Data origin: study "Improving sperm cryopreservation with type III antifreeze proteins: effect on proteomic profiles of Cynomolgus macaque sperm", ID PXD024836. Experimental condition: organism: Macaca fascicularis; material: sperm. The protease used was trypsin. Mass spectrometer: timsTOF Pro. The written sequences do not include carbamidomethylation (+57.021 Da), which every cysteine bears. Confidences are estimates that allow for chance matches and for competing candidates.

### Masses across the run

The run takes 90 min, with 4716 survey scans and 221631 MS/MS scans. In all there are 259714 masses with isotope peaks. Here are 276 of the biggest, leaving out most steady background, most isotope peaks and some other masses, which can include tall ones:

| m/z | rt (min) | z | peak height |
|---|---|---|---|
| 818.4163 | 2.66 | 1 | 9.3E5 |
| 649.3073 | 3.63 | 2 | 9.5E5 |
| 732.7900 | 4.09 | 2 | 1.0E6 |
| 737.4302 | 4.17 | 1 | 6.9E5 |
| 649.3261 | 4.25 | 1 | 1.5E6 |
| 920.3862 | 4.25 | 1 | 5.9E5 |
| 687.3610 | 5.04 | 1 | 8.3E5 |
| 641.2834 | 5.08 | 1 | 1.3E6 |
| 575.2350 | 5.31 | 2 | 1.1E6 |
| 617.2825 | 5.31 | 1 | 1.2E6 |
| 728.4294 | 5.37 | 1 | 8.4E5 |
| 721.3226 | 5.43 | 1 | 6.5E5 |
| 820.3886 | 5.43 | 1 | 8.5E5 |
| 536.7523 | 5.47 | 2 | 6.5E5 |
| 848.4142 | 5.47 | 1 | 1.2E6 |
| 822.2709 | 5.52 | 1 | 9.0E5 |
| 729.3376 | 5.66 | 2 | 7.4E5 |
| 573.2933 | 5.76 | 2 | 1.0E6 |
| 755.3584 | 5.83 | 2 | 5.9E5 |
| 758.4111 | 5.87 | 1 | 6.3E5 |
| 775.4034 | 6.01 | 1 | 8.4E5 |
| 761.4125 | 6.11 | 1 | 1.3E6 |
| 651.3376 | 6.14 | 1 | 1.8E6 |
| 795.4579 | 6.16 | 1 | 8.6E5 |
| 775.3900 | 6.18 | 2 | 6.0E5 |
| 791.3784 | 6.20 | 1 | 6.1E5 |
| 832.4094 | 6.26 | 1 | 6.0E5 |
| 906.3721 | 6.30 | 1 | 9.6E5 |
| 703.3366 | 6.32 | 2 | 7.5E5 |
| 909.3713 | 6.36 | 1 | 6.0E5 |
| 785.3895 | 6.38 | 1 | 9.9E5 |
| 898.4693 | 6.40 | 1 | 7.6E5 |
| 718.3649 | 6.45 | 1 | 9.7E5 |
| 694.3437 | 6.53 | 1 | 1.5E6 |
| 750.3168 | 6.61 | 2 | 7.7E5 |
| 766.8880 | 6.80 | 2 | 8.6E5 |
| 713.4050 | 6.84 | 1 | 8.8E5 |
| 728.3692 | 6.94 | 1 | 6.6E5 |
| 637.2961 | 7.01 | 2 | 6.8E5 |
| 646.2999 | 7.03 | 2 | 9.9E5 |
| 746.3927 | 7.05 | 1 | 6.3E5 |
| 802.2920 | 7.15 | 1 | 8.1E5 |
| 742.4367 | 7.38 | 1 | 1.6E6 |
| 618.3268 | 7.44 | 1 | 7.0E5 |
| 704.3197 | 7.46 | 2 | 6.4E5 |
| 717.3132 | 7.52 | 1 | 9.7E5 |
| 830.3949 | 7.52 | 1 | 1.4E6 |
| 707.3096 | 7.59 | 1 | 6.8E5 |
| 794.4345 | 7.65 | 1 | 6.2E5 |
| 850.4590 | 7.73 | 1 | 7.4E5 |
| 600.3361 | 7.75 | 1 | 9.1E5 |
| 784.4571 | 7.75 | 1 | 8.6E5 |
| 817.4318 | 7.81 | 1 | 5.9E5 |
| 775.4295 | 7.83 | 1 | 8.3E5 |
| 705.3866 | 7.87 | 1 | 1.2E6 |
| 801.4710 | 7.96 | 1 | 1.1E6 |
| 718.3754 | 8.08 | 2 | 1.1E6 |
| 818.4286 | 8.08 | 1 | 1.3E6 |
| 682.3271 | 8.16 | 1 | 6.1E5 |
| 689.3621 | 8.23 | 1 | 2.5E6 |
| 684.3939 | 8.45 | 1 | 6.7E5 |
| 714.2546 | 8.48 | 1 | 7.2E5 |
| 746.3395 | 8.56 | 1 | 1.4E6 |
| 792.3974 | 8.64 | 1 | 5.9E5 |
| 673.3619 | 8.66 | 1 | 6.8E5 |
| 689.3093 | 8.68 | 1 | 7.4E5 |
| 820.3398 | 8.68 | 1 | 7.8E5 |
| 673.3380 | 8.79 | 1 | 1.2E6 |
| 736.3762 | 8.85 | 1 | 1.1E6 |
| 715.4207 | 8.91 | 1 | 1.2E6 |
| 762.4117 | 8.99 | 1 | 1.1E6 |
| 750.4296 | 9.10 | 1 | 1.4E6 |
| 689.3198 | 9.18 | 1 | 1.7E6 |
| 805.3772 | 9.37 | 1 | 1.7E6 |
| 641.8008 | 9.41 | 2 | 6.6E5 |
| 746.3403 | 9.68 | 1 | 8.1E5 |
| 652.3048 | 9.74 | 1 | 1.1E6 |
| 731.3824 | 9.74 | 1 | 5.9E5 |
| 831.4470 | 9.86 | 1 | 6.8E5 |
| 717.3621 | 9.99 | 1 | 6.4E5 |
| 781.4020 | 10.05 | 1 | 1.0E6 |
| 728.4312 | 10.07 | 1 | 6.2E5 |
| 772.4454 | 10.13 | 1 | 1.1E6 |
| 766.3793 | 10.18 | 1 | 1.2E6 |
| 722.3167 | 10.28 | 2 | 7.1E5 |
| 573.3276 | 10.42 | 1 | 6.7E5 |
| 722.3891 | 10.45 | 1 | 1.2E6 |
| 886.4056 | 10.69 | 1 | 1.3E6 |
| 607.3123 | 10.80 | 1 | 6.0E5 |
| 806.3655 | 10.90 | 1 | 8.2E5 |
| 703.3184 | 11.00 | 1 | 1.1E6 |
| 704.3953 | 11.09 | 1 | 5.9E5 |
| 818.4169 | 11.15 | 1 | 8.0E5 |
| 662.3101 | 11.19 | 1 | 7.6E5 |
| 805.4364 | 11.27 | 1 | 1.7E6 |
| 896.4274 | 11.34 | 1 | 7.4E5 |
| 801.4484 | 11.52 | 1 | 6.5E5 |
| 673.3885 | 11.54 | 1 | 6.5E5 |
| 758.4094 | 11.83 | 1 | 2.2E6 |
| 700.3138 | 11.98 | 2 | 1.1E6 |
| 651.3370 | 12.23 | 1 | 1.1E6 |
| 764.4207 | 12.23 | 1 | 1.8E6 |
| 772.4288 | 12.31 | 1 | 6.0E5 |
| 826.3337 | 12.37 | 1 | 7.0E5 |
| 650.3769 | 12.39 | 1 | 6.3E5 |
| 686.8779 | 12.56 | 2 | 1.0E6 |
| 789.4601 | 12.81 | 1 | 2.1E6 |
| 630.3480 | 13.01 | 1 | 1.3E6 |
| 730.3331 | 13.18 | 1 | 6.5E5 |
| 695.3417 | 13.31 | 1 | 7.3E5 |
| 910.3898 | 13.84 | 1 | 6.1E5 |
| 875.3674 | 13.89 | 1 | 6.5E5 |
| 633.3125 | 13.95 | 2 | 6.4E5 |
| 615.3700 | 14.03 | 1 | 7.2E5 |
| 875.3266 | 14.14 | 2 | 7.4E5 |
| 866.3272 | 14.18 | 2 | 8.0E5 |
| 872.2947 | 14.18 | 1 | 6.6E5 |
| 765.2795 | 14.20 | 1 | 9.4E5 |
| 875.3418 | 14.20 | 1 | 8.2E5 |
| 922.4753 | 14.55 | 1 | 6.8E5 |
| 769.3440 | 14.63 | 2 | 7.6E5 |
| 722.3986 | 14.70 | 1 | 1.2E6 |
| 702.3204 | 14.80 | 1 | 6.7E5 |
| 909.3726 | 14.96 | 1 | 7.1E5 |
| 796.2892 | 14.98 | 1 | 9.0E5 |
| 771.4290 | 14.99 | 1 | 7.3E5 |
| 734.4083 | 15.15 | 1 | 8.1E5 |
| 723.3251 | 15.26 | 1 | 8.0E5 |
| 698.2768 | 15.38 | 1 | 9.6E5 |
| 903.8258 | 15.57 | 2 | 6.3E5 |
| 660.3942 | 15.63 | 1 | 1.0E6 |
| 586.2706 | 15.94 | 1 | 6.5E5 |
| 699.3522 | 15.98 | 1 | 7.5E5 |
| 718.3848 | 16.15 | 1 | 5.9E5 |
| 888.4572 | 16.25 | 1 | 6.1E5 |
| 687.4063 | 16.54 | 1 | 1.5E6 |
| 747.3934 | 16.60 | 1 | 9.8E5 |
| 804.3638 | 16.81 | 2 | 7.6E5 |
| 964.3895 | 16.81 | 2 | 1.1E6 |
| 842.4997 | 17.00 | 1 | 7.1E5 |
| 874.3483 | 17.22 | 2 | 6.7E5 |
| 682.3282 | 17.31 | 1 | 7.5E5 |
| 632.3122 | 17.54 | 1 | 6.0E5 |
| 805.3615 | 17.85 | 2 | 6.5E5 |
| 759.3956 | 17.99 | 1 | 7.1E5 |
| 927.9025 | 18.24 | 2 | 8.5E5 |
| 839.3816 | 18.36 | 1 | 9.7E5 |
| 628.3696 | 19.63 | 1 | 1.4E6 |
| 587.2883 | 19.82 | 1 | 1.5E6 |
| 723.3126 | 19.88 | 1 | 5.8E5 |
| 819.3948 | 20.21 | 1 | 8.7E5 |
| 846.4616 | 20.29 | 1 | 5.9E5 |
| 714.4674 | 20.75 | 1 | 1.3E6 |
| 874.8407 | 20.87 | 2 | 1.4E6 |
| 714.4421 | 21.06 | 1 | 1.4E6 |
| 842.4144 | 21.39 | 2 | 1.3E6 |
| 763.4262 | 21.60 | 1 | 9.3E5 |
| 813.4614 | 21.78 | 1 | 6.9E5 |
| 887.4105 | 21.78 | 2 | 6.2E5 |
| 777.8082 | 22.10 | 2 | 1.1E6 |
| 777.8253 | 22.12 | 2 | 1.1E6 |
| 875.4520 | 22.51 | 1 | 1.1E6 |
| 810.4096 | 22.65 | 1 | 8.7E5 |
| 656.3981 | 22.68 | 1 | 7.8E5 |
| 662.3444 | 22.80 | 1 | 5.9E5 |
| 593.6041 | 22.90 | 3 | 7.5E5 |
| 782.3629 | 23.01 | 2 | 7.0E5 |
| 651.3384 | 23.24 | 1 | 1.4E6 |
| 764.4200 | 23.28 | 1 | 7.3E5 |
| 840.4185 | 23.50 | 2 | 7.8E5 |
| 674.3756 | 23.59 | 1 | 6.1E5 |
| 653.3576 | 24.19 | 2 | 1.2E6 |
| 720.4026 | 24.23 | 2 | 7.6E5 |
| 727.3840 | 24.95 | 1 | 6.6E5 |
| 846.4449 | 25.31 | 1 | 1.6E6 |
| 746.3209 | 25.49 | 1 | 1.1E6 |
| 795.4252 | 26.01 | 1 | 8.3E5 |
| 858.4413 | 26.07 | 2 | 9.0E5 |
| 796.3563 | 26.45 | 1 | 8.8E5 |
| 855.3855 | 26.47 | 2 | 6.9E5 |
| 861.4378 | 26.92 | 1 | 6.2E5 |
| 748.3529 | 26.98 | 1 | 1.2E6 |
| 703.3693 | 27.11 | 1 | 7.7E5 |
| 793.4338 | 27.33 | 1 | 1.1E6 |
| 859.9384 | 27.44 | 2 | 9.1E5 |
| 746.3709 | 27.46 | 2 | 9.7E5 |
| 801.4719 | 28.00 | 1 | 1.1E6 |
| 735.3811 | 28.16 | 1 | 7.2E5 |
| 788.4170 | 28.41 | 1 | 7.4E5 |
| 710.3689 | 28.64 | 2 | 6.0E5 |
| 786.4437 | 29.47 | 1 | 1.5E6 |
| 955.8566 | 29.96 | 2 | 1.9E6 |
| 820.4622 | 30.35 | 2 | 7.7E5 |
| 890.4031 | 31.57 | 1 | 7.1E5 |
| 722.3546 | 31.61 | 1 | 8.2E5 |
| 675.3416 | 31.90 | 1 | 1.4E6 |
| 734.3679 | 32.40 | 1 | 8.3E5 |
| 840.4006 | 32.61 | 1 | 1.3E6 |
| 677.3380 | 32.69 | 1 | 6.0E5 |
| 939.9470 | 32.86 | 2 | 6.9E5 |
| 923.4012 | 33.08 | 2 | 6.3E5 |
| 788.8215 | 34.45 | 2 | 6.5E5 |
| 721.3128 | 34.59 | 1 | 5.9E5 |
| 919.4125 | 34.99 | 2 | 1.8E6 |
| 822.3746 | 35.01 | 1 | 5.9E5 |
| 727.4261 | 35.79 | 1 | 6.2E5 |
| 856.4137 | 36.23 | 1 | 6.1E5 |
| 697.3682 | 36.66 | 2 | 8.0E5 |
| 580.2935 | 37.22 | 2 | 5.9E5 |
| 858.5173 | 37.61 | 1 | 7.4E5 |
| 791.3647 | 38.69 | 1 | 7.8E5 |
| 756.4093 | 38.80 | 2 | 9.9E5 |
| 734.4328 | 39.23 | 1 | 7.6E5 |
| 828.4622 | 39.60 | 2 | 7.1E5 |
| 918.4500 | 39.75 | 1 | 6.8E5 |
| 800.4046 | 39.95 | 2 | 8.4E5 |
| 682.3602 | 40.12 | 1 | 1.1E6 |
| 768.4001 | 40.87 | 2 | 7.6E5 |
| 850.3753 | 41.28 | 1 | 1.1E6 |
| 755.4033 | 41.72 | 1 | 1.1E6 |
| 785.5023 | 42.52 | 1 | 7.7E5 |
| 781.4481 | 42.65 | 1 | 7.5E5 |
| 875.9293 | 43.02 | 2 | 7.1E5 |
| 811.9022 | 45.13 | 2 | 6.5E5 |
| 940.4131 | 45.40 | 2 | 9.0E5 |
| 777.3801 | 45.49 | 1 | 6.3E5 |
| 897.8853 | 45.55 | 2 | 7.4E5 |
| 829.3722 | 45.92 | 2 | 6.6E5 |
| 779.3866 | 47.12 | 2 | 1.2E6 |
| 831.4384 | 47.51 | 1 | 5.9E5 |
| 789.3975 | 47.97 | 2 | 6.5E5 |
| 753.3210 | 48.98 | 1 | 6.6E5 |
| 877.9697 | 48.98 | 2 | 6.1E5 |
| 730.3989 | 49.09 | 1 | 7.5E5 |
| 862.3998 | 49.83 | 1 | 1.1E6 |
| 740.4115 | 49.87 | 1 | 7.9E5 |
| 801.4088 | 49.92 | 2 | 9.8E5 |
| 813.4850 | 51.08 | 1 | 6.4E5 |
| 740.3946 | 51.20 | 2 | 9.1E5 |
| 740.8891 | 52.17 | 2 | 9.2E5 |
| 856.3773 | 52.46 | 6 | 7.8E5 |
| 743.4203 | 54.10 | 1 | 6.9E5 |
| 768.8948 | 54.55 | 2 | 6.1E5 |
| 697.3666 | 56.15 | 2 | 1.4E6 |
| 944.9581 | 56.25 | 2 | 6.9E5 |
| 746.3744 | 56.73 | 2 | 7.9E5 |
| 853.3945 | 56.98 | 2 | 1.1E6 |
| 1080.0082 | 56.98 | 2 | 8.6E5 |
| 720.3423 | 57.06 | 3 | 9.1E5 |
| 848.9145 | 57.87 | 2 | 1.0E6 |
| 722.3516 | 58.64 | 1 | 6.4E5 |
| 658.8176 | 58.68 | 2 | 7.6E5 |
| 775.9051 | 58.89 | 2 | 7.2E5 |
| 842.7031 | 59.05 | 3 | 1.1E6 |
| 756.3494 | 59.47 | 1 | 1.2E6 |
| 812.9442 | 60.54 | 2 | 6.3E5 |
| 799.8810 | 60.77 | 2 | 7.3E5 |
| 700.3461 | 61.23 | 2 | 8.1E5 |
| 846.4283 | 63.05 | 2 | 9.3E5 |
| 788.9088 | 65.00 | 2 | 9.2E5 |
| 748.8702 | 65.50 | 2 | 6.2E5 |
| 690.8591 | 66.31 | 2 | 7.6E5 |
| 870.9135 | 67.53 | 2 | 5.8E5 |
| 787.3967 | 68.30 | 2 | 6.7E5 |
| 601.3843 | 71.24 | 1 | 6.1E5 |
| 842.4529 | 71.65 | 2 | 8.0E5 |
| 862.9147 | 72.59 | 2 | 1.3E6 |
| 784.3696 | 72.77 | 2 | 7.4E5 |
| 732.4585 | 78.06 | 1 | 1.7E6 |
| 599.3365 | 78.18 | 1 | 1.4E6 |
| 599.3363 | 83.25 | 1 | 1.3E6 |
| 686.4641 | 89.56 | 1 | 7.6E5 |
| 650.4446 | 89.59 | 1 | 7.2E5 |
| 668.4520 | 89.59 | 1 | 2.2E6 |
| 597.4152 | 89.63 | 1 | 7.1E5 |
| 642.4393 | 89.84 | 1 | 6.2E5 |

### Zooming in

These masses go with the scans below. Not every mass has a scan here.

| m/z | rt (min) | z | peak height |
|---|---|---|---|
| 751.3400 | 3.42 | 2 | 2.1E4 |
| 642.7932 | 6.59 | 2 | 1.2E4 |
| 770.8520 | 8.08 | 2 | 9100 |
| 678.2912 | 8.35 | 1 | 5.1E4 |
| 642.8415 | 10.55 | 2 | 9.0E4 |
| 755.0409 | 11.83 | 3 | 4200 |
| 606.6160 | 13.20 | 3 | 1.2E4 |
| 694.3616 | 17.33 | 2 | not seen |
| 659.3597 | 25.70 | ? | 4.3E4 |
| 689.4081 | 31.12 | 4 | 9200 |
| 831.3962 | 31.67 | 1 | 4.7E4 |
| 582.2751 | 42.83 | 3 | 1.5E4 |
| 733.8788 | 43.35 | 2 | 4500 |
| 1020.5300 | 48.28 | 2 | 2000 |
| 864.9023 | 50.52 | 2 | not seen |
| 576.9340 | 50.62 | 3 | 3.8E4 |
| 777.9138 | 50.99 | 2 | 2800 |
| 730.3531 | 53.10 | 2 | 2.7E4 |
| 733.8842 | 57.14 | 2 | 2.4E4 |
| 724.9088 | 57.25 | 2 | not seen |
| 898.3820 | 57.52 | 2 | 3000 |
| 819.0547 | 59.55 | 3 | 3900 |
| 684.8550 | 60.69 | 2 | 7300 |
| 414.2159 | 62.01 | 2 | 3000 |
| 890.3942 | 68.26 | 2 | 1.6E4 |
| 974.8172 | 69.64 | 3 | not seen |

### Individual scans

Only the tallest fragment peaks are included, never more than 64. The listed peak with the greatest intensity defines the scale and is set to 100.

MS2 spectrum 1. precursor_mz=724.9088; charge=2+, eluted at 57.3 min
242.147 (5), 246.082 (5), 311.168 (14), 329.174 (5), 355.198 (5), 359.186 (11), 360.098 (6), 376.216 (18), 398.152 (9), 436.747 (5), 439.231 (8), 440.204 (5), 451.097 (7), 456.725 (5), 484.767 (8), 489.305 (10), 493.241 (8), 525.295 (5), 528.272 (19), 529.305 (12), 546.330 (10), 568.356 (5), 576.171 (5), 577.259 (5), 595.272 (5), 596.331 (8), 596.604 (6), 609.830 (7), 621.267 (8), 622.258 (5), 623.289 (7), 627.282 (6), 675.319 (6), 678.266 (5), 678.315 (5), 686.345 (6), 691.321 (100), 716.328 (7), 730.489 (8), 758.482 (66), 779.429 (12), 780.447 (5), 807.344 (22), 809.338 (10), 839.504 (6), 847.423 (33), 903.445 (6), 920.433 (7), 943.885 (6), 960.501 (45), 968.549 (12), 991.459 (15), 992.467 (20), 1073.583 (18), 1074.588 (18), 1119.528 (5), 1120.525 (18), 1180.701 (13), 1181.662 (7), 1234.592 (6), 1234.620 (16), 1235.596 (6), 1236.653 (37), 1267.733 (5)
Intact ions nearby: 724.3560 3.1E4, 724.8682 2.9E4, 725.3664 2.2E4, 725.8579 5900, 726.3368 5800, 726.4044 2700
Assigned peaks: b3 = 376.22 | y3 = 398.15 | b4 = 489.31 | y10-H2O 2+ = 609.83 | y6 = 691.32 | a6 = 730.49 | b6 = 758.48 | y7 = 847.42 | y8 = 960.50 | y9 = 1073.58 | y9 isotope = 1074.59 | b10 = 1180.70 | y10 = 1236.65 | b11 = 1267.73
Matches: {"LVYLLRPPVESY": "high, 99%"}

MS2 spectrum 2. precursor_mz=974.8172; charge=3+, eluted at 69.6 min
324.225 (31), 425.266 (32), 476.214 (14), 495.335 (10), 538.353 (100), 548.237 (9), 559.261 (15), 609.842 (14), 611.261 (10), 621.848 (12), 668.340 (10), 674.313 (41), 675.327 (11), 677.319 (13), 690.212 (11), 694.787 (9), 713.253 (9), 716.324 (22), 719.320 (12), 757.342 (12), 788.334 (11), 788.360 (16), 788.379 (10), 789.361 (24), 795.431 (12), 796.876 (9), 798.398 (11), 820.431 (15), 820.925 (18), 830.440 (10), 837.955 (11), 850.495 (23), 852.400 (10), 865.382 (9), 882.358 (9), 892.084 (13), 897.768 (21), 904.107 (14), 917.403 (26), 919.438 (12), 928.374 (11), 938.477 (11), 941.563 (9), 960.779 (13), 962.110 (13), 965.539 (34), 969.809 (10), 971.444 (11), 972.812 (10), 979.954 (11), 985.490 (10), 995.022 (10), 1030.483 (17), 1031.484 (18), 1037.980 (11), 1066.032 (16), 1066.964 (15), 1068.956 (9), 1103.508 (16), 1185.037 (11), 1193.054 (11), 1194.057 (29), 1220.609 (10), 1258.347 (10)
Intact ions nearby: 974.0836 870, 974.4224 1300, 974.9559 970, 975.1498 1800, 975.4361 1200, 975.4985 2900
Assigned peaks: PLL internal = 324.23 | b4 = 425.27 | y3 = 476.21 | b5 = 538.35 | y9 2+ = 559.26 | y5 = 674.31 | y6 = 788.36 | b8 = 850.50 | y7 = 917.40 | y17-NH3 2+ = 971.44 | y17 2+ = 979.95 | y8 = 1030.48 | y8 isotope = 1031.48 | y21 2+ = 1193.05
Matches: {"ITPLLPSQNPSPLQTSMSLENPTWDR": "fairly high, 90%"}

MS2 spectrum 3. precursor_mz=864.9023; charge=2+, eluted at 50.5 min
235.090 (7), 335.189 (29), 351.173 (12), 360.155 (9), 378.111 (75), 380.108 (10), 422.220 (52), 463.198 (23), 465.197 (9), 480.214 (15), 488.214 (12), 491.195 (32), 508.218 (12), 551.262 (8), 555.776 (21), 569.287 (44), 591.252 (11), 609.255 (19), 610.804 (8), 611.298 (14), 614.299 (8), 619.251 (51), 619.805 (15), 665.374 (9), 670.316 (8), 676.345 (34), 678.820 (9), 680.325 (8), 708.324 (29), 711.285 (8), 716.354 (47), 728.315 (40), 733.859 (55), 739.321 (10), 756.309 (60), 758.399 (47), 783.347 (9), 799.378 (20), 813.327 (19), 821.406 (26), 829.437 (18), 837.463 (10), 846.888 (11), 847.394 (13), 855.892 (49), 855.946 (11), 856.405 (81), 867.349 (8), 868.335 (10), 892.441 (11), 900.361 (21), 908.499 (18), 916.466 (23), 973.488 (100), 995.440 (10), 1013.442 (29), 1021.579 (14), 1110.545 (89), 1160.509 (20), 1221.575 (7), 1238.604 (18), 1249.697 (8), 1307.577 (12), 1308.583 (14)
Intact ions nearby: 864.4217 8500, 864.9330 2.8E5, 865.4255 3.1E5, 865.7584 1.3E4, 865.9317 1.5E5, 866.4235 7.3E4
Assigned peaks: a2 = 235.09 | y3 = 335.19 | MDL internal = 360.16 | b3 = 378.11 | y4 = 422.22 | a4 = 463.20 | MDLQ internal = 488.21 | b4 = 491.20 | y10 2+ = 555.78 | y5 = 569.29 | a5 = 591.25 | y11-H2O 2+ = 610.80 | y11-NH3 2+ = 611.30 | b5 = 619.25 | y11 2+ = 619.81 | y12 2+ = 676.35 | y6 = 716.35 | a6 = 728.32 | y13 2+ = 733.86 | b13-H2O 2+ = 739.32 | b6 = 756.31 | y14 2+ = 799.38 | b7 = 813.33 | y7 = 829.44 | parent-H2O 2+ = 855.89 | b8 = 900.36 | y8 = 916.47 | y9 = 973.49 | b9-H2O = 995.44 | b9 = 1013.44 | y10 = 1110.55 | b10 = 1160.51 | y11-NH3 = 1221.58 | y11 = 1238.60 | b11 = 1307.58 | b11 isotope = 1308.58
Matches: {"MMDLQHGSLFFSTSK": "high, 99%"}

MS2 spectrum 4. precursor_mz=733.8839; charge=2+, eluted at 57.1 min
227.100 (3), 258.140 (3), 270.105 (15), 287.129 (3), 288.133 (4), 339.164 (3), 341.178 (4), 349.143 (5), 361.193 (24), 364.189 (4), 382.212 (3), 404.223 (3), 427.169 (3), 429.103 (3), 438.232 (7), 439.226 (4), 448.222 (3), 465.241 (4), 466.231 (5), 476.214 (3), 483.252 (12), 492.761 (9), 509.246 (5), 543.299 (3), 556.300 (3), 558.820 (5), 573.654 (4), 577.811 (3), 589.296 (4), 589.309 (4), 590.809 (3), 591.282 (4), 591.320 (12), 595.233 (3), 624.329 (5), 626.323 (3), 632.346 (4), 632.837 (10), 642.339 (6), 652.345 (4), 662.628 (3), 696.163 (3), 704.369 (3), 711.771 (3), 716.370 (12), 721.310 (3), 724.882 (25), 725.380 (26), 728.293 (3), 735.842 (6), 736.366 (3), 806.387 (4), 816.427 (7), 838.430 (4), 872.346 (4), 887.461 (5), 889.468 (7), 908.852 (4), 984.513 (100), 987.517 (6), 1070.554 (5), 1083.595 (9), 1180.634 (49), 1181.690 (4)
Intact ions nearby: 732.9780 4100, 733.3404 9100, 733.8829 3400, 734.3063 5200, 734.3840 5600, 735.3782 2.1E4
Assigned peaks: b3-NH3 = 270.11 | b3 = 287.13 | y2 = 361.19 | b5-H2O = 465.24 | b5-NH3 = 466.23 | y3 = 476.21 | b5 = 483.25 | y8 2+ = 492.76 | y4 = 589.31 | PANILD internal = 624.33 | y11-H2O 2+ = 632.35 | y11-NH3 2+ = 632.84 | parent-H2O 2+ = 724.88 | parent-NH3 2+ = 725.38 | y6 = 816.43 | y7 = 887.46 | y8 = 984.51 | y9 = 1083.60 | y10 = 1180.63
Matches: {"QGTPVPANILDWR": "high, 99%"}

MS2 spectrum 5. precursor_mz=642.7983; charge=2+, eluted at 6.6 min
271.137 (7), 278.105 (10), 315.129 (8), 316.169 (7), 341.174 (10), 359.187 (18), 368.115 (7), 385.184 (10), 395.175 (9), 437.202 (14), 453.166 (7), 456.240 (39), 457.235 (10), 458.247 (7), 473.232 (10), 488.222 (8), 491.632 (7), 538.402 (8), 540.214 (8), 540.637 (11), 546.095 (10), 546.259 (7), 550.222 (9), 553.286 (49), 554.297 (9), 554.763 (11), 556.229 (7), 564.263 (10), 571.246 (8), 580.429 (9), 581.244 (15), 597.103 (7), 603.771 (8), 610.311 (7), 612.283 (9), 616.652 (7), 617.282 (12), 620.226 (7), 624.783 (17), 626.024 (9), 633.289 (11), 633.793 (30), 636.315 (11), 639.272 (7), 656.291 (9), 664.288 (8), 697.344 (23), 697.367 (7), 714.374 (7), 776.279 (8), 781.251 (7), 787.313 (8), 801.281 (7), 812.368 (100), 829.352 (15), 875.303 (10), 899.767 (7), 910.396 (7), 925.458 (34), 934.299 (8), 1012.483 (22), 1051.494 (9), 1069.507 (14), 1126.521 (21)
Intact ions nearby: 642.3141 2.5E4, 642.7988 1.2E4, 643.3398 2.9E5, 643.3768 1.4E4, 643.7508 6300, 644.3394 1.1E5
Assigned peaks: y3-H2O = 341.17 | y3 = 359.19 | y4 = 456.24 | b6 = 473.23 | y5 = 553.29 | y12-H2O 2+ = 554.76 | y6 = 610.31 | parent-H2O 2+ = 633.79 | y7 = 697.34 | y8 = 812.37 | b10 = 829.35 | y9 = 925.46 | y10 = 1012.48 | y11-H2O = 1051.49 | y11 = 1069.51 | y12 = 1126.52
Matches: {"GTGGSIDSGPPPDK": "high, 99%"}

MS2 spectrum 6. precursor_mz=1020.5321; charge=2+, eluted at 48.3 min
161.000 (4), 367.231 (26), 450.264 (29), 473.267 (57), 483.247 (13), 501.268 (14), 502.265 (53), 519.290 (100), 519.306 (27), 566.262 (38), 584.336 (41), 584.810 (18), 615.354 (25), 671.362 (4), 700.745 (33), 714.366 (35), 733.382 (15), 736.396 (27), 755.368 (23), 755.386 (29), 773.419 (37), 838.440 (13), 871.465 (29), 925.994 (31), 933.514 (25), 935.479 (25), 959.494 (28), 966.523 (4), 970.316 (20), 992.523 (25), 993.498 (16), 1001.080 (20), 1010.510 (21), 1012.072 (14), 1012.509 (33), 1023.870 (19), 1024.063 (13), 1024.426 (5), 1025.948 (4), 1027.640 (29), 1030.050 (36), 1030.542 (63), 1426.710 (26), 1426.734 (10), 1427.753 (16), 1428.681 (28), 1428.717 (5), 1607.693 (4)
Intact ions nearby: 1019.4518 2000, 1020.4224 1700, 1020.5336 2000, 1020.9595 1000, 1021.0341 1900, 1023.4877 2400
Assigned peaks: a5 = 473.27 | b5-H2O = 483.25 | b5 = 501.27 | y4-NH3 = 502.27 | y4 = 519.29 | b7 = 671.36 | y6 = 733.38 | b8-NH3 = 755.39 | y17-NH3 2+ = 925.99 | y8 = 933.51 | b10-H2O = 992.52 | b10-NH3 = 993.50 | b10 = 1010.51 | y9 = 1030.54 | y13 = 1426.73
Matches: {"TAQSIIGTTHPSIVDCVLK": "fairly high, 90%"}

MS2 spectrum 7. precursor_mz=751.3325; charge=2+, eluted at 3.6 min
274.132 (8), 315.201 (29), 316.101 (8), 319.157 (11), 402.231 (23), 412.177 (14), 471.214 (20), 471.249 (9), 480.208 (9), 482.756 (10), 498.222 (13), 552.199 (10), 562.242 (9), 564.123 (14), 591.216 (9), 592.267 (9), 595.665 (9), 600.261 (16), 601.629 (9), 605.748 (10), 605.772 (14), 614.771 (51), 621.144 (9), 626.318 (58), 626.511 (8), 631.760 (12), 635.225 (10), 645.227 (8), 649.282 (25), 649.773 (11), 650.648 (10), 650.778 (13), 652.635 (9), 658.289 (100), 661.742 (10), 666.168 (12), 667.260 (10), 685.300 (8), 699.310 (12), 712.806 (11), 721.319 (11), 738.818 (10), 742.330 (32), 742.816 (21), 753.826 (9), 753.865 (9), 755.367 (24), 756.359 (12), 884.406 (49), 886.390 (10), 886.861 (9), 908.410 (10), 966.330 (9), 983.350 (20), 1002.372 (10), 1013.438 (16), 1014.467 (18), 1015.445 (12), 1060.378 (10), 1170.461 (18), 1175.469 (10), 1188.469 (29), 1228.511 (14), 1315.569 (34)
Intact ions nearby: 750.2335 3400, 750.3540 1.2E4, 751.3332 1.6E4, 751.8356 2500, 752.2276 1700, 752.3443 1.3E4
Assigned peaks: y3 = 315.20 | y4 = 402.23 | b5-H2O = 471.21 | y5-H2O = 471.25 | y9-H2O 2+ = 498.22 | b6-H2O = 600.26 | y11-H2O 2+ = 605.77 | y11 2+ = 614.77 | y6 = 626.32 | y12-H2O 2+ = 649.28 | y12-NH3 2+ = 649.77 | y12 2+ = 658.29 | y13-NH3 2+ = 699.31 | parent-H2O 2+ = 742.33 | parent-NH3 2+ = 742.82 | y7 = 755.37 | y8 = 884.41 | y9 = 1013.44 | b11-NH3 = 1170.46 | y12 = 1315.57
Matches: {"SVSSQEEEHSSPAK": "high, 99%"}

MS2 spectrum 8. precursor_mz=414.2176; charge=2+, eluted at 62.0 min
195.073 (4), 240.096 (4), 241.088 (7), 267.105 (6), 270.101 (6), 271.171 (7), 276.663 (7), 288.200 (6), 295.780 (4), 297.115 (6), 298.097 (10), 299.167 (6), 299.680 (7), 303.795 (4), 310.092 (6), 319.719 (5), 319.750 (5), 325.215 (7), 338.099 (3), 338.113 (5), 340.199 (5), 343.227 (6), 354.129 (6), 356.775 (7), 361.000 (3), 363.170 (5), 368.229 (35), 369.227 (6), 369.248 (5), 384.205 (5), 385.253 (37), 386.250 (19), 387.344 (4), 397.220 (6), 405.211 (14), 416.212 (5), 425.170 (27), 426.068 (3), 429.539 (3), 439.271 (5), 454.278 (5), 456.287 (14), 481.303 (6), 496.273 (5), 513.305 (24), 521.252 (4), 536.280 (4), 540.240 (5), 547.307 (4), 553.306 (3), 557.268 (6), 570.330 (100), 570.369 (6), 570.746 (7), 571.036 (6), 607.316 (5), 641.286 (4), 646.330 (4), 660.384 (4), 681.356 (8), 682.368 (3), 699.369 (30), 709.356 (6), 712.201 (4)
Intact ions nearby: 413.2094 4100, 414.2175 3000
Assigned peaks: b2-H2O = 240.10 | y2-NH3 = 271.17 | y2 = 288.20 | b3-H2O = 297.12 | b3-NH3 = 298.10 | y3-NH3 = 368.23 | y3 = 385.25 | parent-H2O 2+ = 405.21 | b5-H2O = 425.17 | y4 = 456.29 | y5 = 513.31 | b6 = 540.24 | y6-NH3 = 553.31 | y6 = 570.33 | y7-H2O = 681.36 | y7 = 699.37
Matches: {"QEGGAPIR": "high, 99%"}

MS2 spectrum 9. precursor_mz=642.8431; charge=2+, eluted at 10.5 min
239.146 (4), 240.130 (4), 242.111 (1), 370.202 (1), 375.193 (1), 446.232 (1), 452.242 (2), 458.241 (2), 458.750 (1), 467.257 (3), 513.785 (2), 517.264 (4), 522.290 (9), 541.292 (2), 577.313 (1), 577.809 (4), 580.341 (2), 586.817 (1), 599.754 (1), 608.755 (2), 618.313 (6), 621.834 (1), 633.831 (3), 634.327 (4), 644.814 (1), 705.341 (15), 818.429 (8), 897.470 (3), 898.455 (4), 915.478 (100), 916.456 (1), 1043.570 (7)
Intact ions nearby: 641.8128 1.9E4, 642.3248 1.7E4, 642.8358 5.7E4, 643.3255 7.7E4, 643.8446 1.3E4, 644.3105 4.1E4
Assigned peaks: b2 = 242.11 | b3 = 370.20 | y3 = 375.19 | y4 = 446.23 | y9 2+ = 458.24 | b4 = 467.26 | y10-NH3 2+ = 513.79 | y5 = 517.26 | y10 2+ = 522.29 | PLSTAA internal = 541.29 | y11-H2O 2+ = 577.31 | y11-NH3 2+ = 577.81 | b5 = 580.34 | y6 = 618.31 | parent-H2O 2+ = 633.83 | parent-NH3 2+ = 634.33 | y7 = 705.34 | y8 = 818.43 | y9-H2O = 897.47 | y9-NH3 = 898.46 | y9 = 915.48 | y10 = 1043.57
Matches: {"(ac)-AQKPLSTAAAER": "high, 99%"}

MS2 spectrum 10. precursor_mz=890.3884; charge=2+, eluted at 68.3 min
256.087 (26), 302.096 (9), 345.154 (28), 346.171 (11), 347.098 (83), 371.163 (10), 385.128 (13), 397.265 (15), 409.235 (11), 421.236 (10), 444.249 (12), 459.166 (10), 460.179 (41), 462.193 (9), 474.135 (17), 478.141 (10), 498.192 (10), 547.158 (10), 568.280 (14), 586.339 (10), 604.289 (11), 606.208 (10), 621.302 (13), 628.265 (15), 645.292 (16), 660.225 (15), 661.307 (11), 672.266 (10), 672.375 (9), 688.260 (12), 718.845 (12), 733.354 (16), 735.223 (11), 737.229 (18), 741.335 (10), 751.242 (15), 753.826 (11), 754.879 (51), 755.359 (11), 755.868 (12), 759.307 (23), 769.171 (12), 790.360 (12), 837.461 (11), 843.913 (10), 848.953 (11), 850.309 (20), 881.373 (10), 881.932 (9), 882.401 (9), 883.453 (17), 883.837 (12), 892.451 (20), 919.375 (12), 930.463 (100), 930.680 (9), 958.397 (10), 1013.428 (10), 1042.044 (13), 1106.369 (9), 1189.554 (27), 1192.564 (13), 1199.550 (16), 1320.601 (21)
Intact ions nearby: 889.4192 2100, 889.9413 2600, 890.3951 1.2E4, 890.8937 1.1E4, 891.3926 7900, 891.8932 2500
Assigned peaks: CAI internal = 345.15 | PTF internal = 346.17 | b3 = 347.10 | b4 = 460.18 | y4-NH3 = 568.28 | b6 = 751.24 | b7 = 850.31 | parent-H2O 2+ = 881.37 | y7 = 930.46 | y9 = 1189.55 | y10 = 1320.60
Matches: {"DCAIMCVPTFQFYK": "fairly high, 90%"}

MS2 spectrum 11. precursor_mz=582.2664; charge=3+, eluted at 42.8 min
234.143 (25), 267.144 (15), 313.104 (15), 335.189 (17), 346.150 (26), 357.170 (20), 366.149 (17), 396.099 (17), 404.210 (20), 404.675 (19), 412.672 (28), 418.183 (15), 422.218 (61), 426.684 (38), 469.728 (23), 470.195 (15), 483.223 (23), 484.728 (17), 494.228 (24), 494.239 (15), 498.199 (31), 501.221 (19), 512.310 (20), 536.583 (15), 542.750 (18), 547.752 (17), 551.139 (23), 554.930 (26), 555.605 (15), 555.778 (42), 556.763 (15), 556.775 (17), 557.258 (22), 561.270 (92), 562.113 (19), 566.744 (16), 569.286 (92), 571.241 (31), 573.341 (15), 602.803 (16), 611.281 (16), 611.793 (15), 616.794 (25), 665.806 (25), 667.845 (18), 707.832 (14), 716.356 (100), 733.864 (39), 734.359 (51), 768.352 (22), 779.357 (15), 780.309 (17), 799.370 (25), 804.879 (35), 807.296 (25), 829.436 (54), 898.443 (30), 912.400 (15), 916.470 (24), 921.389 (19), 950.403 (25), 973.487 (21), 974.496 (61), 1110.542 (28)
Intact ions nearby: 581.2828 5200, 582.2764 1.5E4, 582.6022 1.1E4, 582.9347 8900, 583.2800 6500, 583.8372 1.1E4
Against scan 3, the neutral mass is about 15.99 Da heavier. The peaks in common include scan 3's y6, y7, y8, y9, y10, y10 2+, y13 2+ and y14 2+.
Assigned peaks: y2 = 234.14 | y3 = 335.19 | y4-H2O = 404.21 | y4 = 422.22 | FFST internal = 483.22 | DLQH internal = 494.23 | y10 2+ = 555.78 | y5 = 569.29 | y6 = 716.36 | y13 2+ = 733.86 | y13 2+ isotope = 734.36 | y14 2+ = 799.37 | y7 = 829.44 | y8 = 916.47 | y9 = 973.49 | y10 = 1110.54
Matches: {"M(ox)MDLQHGSLFFSTSK": "low, 55%", "MM(ox)DLQHGSLFFSTSK": "low, 40%"}
Same sequence; the site is what is uncertain.

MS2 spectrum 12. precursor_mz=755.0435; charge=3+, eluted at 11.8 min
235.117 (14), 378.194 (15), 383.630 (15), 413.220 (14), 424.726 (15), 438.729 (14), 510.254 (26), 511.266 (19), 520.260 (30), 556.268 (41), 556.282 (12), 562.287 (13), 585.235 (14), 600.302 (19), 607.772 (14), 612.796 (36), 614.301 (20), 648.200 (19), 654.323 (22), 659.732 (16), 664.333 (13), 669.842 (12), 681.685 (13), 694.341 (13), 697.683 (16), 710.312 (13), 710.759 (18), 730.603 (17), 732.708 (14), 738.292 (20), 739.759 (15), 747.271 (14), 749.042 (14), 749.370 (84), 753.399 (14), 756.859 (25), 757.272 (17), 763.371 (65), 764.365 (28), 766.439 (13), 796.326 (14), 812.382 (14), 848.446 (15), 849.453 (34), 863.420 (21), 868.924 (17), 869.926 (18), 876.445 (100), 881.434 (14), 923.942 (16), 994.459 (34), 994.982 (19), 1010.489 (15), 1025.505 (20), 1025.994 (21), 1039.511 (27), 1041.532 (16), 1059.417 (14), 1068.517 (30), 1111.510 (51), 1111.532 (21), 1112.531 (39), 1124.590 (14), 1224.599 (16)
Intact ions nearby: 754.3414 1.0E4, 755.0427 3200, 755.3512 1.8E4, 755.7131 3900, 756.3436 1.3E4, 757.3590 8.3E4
Assigned peaks: y3 = 413.22 | b8 2+ = 438.73 | y4 = 510.25 | b9-H2O 2+ = 511.27 | b9 2+ = 520.26 | y9 2+ = 556.27 | b6 = 600.30 | y11 2+ = 694.34 | parent-H2O 3+ = 749.04 | parent-NH3 3+ = 749.37 | b7 = 763.37 | y7-H2O = 863.42 | b15-NH3 2+ = 868.92 | b8 = 876.45 | y7 = 881.43 | y8 = 1010.49 | y17 2+ = 1025.51 | b9 = 1039.51 | y9 = 1111.53 | y10 = 1224.60
Matches: {"GRPTTSYIYITEENKPHEK": "high, 99%"}

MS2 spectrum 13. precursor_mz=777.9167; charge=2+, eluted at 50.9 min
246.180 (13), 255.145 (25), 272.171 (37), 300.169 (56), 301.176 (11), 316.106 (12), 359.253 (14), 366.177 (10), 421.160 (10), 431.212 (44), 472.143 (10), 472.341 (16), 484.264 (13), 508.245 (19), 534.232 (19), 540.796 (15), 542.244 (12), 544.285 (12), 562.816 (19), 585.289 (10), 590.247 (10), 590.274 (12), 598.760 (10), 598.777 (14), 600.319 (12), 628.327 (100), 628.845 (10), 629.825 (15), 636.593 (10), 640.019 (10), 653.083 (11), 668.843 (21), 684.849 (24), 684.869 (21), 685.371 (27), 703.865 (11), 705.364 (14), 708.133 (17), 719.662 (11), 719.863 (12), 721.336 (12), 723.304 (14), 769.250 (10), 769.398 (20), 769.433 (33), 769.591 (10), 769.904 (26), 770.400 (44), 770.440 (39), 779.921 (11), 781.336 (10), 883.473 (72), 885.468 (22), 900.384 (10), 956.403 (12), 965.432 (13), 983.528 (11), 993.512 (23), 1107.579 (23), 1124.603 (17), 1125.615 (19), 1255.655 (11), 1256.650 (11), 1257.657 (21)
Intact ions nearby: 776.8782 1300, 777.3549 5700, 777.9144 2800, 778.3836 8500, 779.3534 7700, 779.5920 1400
Assigned peaks: y2 = 246.18 | a2 = 272.17 | b2 = 300.17 | b3 = 431.21 | y4 = 472.34 | b8 2+ = 542.24 | b4 = 544.29 | y9 2+ = 562.82 | b9-NH3 2+ = 590.27 | b9 2+ = 598.78 | y10 2+ = 628.33 | y11 2+ = 684.87 | y11 2+ isotope = 685.37 | parent-NH3 2+ = 769.40 | y6 = 769.43 | parent-NH3 2+ isotope = 769.90 | parent-NH3 2+ 2nd isotope = 770.40 | y7 = 883.47 | y9-NH3 = 1107.58 | y9 = 1124.60 | y9 isotope = 1125.62 | y10 = 1255.66 | y10 isotope = 1256.65
Matches: {"WLMLQNCHLLVK": "fairly high, 90%"}

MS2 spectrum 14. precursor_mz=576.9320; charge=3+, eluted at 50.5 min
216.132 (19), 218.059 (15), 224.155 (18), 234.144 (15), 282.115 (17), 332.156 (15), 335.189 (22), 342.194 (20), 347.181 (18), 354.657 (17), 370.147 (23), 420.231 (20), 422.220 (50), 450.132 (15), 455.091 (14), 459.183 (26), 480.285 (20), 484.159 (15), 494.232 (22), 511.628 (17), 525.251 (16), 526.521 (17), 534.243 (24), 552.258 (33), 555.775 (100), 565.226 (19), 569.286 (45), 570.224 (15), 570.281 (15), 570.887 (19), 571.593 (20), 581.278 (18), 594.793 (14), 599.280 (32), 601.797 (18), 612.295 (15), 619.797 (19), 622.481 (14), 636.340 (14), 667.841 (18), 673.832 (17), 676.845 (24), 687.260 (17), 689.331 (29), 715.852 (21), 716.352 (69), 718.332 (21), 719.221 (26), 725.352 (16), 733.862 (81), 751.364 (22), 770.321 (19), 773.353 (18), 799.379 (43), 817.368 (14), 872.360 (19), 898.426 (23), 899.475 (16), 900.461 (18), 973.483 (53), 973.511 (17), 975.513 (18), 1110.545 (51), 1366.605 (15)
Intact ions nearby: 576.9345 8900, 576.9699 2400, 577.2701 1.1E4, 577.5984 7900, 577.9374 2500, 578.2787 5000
Same neutral mass as scan 3, in a different charge state and at about the same time. Shared peaks include scan 3's y5, y6, y9, y10, y10 2+, y11 2+, y13 2+ and y14 2+.
Assigned peaks: y2-H2O = 216.13 | y2 = 234.14 | HGS internal = 282.12 | y3 = 335.19 | b6-NH3 2+ = 370.15 | y4 = 422.22 | DLQH internal = 494.23 | y5-NH3 = 552.26 | y10 2+ = 555.78 | y5 = 569.29 | y11 2+ = 619.80 | y12-NH3 2+ = 667.84 | y6 = 716.35 | y13-NH3 2+ = 725.35 | y13 2+ = 733.86 | y14 2+ = 799.38 | y9 = 973.48 | y10 = 1110.55
Matches: {"MMDLQHGSLFFSTSK": "high, 99%"}

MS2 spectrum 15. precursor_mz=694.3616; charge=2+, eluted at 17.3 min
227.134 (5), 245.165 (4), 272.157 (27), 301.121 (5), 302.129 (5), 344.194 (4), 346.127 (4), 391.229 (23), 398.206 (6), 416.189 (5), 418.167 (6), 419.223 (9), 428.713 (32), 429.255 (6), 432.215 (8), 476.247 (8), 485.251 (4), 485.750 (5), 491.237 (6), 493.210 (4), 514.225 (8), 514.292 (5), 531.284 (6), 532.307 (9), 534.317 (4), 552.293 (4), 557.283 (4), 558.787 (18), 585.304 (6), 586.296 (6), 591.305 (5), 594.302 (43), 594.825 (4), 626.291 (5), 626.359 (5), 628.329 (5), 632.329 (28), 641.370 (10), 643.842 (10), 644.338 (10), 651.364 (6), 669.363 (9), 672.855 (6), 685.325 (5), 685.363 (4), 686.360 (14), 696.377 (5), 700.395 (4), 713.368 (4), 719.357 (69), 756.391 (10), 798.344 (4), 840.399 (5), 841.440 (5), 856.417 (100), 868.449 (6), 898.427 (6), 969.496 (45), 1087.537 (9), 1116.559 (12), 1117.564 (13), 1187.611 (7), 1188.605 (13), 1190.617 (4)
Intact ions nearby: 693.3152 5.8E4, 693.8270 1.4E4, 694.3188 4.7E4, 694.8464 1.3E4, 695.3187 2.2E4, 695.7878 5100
Assigned peaks: b3 = 272.16 | a4 = 391.23 | b4 = 419.22 | y7 2+ = 428.71 | y3 = 432.22 | y8-H2O 2+ = 476.25 | y8 2+ = 485.25 | y8 2+ isotope = 485.75 | b5-H2O = 514.29 | y4 = 531.28 | b5 = 532.31 | y9 2+ = 558.79 | y10-H2O 2+ = 585.30 | y10 2+ = 594.30 | y5 = 632.33 | a6 = 641.37 | y11 2+ = 643.84 | y11 2+ isotope = 644.34 | b6-H2O = 651.36 | b6 = 669.36 | parent-H2O 2+ = 685.36 | y6 = 719.36 | b7 = 756.39 | y7 = 856.42 | y8 = 969.50 | y9 = 1116.56 | y9 isotope = 1117.56 | y10 = 1187.61
Matches: {"TVAFLHSTVQER": "high, 99%"}

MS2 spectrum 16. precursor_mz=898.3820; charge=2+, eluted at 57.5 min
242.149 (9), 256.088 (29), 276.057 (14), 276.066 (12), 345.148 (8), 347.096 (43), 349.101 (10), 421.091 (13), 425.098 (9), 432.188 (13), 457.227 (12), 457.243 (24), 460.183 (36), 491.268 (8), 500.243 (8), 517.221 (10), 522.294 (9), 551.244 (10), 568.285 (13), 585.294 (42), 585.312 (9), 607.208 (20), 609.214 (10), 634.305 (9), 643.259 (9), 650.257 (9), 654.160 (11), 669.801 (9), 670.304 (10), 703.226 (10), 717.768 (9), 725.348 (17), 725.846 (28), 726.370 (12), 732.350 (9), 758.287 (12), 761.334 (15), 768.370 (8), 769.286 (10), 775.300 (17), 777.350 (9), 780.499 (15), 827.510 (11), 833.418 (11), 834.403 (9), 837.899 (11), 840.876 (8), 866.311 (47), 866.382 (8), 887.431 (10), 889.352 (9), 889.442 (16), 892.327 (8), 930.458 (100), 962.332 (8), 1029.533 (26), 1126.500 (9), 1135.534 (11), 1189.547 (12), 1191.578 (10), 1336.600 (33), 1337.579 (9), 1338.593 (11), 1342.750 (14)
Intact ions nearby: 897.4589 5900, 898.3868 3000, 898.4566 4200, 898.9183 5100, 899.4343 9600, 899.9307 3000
Compared with scan 10, this peptide measures about 15.99 Da heavier. Recurring here: scan 10's b3, b4, y7 and y9. Shifted by that mass: that scan's b7 to 866.31, y10 to 1336.60.
Assigned peaks: b2 = 276.07 | b3 = 347.10 | a4 = 432.19 | y7-NH3 2+ = 457.23 | y3 = 457.24 | b4 = 460.18 | y4-NH3 = 568.29 | y4 = 585.31 | b5 = 607.21 | y11 2+ = 725.35 | y11 2+ isotope = 725.85 | y6 = 833.42 | y13 2+ = 840.88 | b7 = 866.31 | y7 = 930.46 | y8 = 1029.53 | y9 = 1189.55 | y10 = 1336.60
Matches: {"DCAIM(ox)CVPTFQFYK": "high, 99%"}

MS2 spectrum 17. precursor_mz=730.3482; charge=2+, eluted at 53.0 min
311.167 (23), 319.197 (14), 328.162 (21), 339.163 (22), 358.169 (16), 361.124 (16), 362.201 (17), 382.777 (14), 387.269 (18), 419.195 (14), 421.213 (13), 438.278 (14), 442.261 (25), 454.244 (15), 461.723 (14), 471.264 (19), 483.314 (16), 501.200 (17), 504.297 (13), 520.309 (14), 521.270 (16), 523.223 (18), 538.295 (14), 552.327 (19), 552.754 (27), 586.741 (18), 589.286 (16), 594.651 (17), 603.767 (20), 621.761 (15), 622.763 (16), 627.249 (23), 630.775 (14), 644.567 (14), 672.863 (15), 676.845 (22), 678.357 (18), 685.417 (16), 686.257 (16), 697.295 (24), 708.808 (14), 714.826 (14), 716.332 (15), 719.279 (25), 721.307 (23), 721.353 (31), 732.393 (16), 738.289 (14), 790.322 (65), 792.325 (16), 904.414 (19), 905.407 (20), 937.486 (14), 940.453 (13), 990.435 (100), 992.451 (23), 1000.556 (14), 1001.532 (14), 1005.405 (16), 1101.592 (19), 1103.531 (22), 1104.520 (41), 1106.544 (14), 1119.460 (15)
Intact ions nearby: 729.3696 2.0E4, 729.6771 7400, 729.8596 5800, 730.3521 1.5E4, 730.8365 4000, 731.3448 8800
Assigned peaks: b3-H2O = 339.16 | y5 = 719.28 | parent-H2O 2+ = 721.35 | y6 = 790.32 | y8 = 990.44 | y9 = 1103.53
Matches: {"ENLLSLACQHQF": "low, 60%"}

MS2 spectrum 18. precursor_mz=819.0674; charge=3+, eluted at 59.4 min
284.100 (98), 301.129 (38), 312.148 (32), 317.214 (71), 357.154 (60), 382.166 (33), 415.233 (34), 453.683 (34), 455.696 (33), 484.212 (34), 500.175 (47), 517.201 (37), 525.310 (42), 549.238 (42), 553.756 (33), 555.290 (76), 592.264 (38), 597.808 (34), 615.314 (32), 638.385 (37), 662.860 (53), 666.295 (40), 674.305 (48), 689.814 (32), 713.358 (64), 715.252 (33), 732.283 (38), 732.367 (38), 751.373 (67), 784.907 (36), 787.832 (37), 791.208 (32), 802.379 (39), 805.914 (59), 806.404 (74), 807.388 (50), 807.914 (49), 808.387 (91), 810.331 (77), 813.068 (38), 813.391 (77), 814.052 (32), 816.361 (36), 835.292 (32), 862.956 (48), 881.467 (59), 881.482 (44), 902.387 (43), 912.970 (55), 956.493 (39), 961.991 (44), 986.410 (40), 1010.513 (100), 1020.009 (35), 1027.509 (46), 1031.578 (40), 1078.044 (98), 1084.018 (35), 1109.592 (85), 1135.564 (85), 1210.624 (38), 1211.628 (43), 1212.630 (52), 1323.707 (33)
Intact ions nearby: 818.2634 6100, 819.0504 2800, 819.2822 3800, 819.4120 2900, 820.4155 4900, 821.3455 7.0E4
Assigned peaks: b2-NH3 = 284.10 | b2 = 301.13 | y3 = 317.21 | b4-NH3 = 500.18 | b4 = 517.20 | y5 = 525.31 | y10 2+ = 555.29 | y6 = 638.39 | b6-NH3 = 715.25 | b6 = 732.28 | y15 2+ = 805.91 | parent-H2O 3+ = 813.07 | parent-NH3 3+ = 813.39 | y8 = 881.48 | b8 = 902.39 | y17 2+ = 912.97 | b9-NH3 = 986.41 | y9 = 1010.51 | y19 2+ = 1027.51 | y20 2+ = 1078.04 | y10 = 1109.59 | y11 = 1210.62 | y11 isotope = 1211.63 | y11 2nd isotope = 1212.63 | y12 = 1323.71
Matches: {"WNTDNTLGTEITVEDQLAHGLK": "high, 99%"}

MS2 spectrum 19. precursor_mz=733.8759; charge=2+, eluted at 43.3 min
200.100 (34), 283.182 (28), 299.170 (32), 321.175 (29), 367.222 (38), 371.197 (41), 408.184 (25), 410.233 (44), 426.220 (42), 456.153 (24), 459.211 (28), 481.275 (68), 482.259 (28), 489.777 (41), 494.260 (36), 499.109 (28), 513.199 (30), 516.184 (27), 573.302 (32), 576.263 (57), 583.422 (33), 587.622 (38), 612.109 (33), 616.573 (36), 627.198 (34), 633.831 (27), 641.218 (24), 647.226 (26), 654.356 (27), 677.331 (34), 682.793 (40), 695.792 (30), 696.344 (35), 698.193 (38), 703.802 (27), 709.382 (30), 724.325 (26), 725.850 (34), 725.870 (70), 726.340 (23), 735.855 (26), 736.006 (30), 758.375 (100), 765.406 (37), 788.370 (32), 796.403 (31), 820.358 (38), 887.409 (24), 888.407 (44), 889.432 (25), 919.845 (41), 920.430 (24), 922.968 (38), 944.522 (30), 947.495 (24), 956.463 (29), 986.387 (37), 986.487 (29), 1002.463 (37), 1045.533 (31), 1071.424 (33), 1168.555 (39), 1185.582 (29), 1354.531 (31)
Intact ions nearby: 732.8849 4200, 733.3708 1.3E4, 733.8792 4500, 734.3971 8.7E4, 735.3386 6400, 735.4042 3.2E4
Assigned peaks: y3-NH3 = 371.20 | b4 = 410.23 | b5 = 481.28 | b7 = 709.38 | y7 = 758.38 | y8 = 887.41 | y9 = 986.49 | y11-NH3 = 1168.56 | y11 = 1185.58
Matches: {"PLAQAVEGPSENVR": "medium, 80%"}

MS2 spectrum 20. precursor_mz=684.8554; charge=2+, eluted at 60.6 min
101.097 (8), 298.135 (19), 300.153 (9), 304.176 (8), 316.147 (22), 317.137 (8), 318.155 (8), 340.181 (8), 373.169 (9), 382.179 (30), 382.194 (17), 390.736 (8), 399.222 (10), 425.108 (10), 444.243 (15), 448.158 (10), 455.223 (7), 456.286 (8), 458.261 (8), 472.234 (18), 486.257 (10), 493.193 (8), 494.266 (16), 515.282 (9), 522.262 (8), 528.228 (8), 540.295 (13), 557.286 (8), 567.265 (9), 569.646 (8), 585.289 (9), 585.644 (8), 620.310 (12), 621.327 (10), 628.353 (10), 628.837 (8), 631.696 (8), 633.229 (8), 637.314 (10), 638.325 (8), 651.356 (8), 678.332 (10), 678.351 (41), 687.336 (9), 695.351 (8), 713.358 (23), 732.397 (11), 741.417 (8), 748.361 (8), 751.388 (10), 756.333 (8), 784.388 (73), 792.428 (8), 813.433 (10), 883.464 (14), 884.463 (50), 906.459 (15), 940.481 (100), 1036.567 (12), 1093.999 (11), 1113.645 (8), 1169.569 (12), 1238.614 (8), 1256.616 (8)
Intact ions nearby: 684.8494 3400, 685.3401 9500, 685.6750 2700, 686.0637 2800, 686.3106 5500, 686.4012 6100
Assigned peaks: b3-H2O = 298.14 | VAE internal = 300.15 | b3 = 316.15 | SDLG internal = 373.17 | a5 = 458.26 | b5 = 486.26 | y6-H2O = 695.35 | y6 = 713.36 | y7 = 784.39 | y8 = 883.46 | y9 = 940.48
Matches: {"ISDLGVAEALHPF": "fairly high, 85%"}

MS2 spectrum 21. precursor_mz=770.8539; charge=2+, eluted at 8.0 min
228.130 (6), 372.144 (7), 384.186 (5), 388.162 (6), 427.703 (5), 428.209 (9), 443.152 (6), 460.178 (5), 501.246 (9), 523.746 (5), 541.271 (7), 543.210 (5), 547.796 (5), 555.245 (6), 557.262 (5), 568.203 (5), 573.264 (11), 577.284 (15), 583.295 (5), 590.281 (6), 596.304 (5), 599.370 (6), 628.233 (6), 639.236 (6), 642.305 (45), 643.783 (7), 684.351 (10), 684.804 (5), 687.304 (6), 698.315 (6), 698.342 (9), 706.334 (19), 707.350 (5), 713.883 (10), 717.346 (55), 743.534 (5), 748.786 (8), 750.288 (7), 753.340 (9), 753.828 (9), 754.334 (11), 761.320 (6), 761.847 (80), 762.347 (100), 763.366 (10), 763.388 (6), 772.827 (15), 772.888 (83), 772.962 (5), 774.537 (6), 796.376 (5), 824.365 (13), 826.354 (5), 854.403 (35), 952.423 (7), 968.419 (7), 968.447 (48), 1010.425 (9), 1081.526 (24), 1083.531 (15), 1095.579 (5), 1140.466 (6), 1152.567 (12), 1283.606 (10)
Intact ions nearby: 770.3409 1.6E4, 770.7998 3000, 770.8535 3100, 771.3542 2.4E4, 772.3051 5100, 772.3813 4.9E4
Assigned peaks: LN internal = 228.13 | y7 2+ = 427.70 | b4-NH3 = 443.15 | b4 = 460.18 | y9 2+ = 541.27 | b5 = 573.26 | y11 2+ = 642.31 | b6 = 687.30 | y12 2+ = 706.33 | y6 = 717.35 | parent-H2O 2+ = 761.85 | parent-NH3 2+ = 762.35 | b7 = 824.37 | y7 = 854.40 | y8 = 968.45 | b9 = 1010.43 | y9 = 1081.53 | y10 = 1152.57 | y11 = 1283.61
Matches: {"EQMALNHGEEQVR": "high, 99%"}

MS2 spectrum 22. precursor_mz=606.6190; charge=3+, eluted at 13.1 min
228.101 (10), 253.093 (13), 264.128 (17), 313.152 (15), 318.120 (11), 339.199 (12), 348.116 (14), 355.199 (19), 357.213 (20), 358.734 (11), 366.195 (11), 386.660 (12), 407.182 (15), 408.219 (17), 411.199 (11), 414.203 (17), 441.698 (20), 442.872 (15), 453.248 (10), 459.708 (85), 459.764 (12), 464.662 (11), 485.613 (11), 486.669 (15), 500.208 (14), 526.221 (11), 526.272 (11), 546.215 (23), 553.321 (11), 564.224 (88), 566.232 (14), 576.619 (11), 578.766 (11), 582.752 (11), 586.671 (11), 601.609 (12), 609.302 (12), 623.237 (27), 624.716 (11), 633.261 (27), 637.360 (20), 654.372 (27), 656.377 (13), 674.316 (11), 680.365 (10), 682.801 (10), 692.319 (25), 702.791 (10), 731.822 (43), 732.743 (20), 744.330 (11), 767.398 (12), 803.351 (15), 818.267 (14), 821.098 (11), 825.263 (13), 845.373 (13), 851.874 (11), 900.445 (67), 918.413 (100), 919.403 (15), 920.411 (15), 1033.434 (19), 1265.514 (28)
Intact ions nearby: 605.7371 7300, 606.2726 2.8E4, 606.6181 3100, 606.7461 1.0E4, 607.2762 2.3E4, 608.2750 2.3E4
Assigned peaks: b3-H2O = 339.20 | b3 = 357.21 | y7 2+ = 459.71 | y4-H2O = 546.22 | b5 = 553.32 | y4 = 564.22 | y9 2+ = 582.75 | y10 2+ = 633.26 | b6-NH3 = 637.36 | b6 = 654.37 | y11 2+ = 682.80 | y5 = 692.32 | b7-H2O = 767.40 | y6-H2O = 803.35 | y14 2+ = 845.37 | b8 = 900.45 | y7 = 918.41 | y8 = 1033.43 | y10 = 1265.51
Matches: {"KIDPVTMDPEKPCCK": "high, 99%"}

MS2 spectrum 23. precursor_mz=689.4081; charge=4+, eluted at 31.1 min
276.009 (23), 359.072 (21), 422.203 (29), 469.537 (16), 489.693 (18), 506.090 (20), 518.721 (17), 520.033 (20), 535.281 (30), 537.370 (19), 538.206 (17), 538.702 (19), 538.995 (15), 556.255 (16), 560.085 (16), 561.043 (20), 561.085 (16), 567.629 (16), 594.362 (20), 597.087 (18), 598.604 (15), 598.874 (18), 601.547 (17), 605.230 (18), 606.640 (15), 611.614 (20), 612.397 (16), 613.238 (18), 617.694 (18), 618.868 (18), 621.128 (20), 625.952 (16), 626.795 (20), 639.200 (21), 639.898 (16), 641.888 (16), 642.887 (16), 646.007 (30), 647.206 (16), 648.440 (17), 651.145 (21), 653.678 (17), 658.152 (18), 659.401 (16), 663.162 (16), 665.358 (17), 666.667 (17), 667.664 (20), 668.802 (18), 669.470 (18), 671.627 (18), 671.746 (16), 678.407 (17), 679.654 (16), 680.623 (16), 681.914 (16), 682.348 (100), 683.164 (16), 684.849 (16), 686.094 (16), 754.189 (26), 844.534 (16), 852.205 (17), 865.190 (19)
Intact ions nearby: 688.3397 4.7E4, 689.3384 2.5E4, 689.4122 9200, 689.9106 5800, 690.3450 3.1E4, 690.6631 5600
Assigned peaks: none
Matches: no peptide assigned

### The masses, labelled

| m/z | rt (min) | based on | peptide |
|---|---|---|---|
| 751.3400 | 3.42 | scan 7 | SVSSQEEEHSSPAK |
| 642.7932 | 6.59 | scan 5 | GTGGSIDSGPPPDK |
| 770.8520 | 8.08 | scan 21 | EQMALNHGEEQVR |
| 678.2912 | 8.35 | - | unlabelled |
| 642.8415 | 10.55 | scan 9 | (ac)-AQKPLSTAAAER |
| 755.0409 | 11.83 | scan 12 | GRPTTSYIYITEENKPHEK |
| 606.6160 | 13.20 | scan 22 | KIDPVTMDPEKPCCK |
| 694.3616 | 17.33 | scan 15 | TVAFLHSTVQER |
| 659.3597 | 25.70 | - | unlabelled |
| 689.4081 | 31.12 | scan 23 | unlabelled |
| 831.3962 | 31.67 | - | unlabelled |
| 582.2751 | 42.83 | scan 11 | M(ox)MDLQHGSLFFSTSK (site uncertain) |
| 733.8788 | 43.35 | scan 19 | PLAQAVEGPSENVR (uncertain) |
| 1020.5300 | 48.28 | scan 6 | TAQSIIGTTHPSIVDCVLK |
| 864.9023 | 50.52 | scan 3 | MMDLQHGSLFFSTSK |
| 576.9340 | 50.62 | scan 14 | MMDLQHGSLFFSTSK |
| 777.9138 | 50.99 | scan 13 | WLMLQNCHLLVK |
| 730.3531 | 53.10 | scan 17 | ENLLSLACQHQF (uncertain) |
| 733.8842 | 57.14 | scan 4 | QGTPVPANILDWR |
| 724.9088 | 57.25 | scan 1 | LVYLLRPPVESY |
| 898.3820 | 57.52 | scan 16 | DCAIM(ox)CVPTFQFYK |
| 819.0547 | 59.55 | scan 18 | WNTDNTLGTEITVEDQLAHGLK |
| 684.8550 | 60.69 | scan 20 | ISDLGVAEALHPF |
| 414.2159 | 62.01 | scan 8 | QEGGAPIR |
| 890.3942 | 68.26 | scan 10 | DCAIMCVPTFQFYK |
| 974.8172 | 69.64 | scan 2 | ITPLLPSQNPSPLQTSMSLENPTWDR |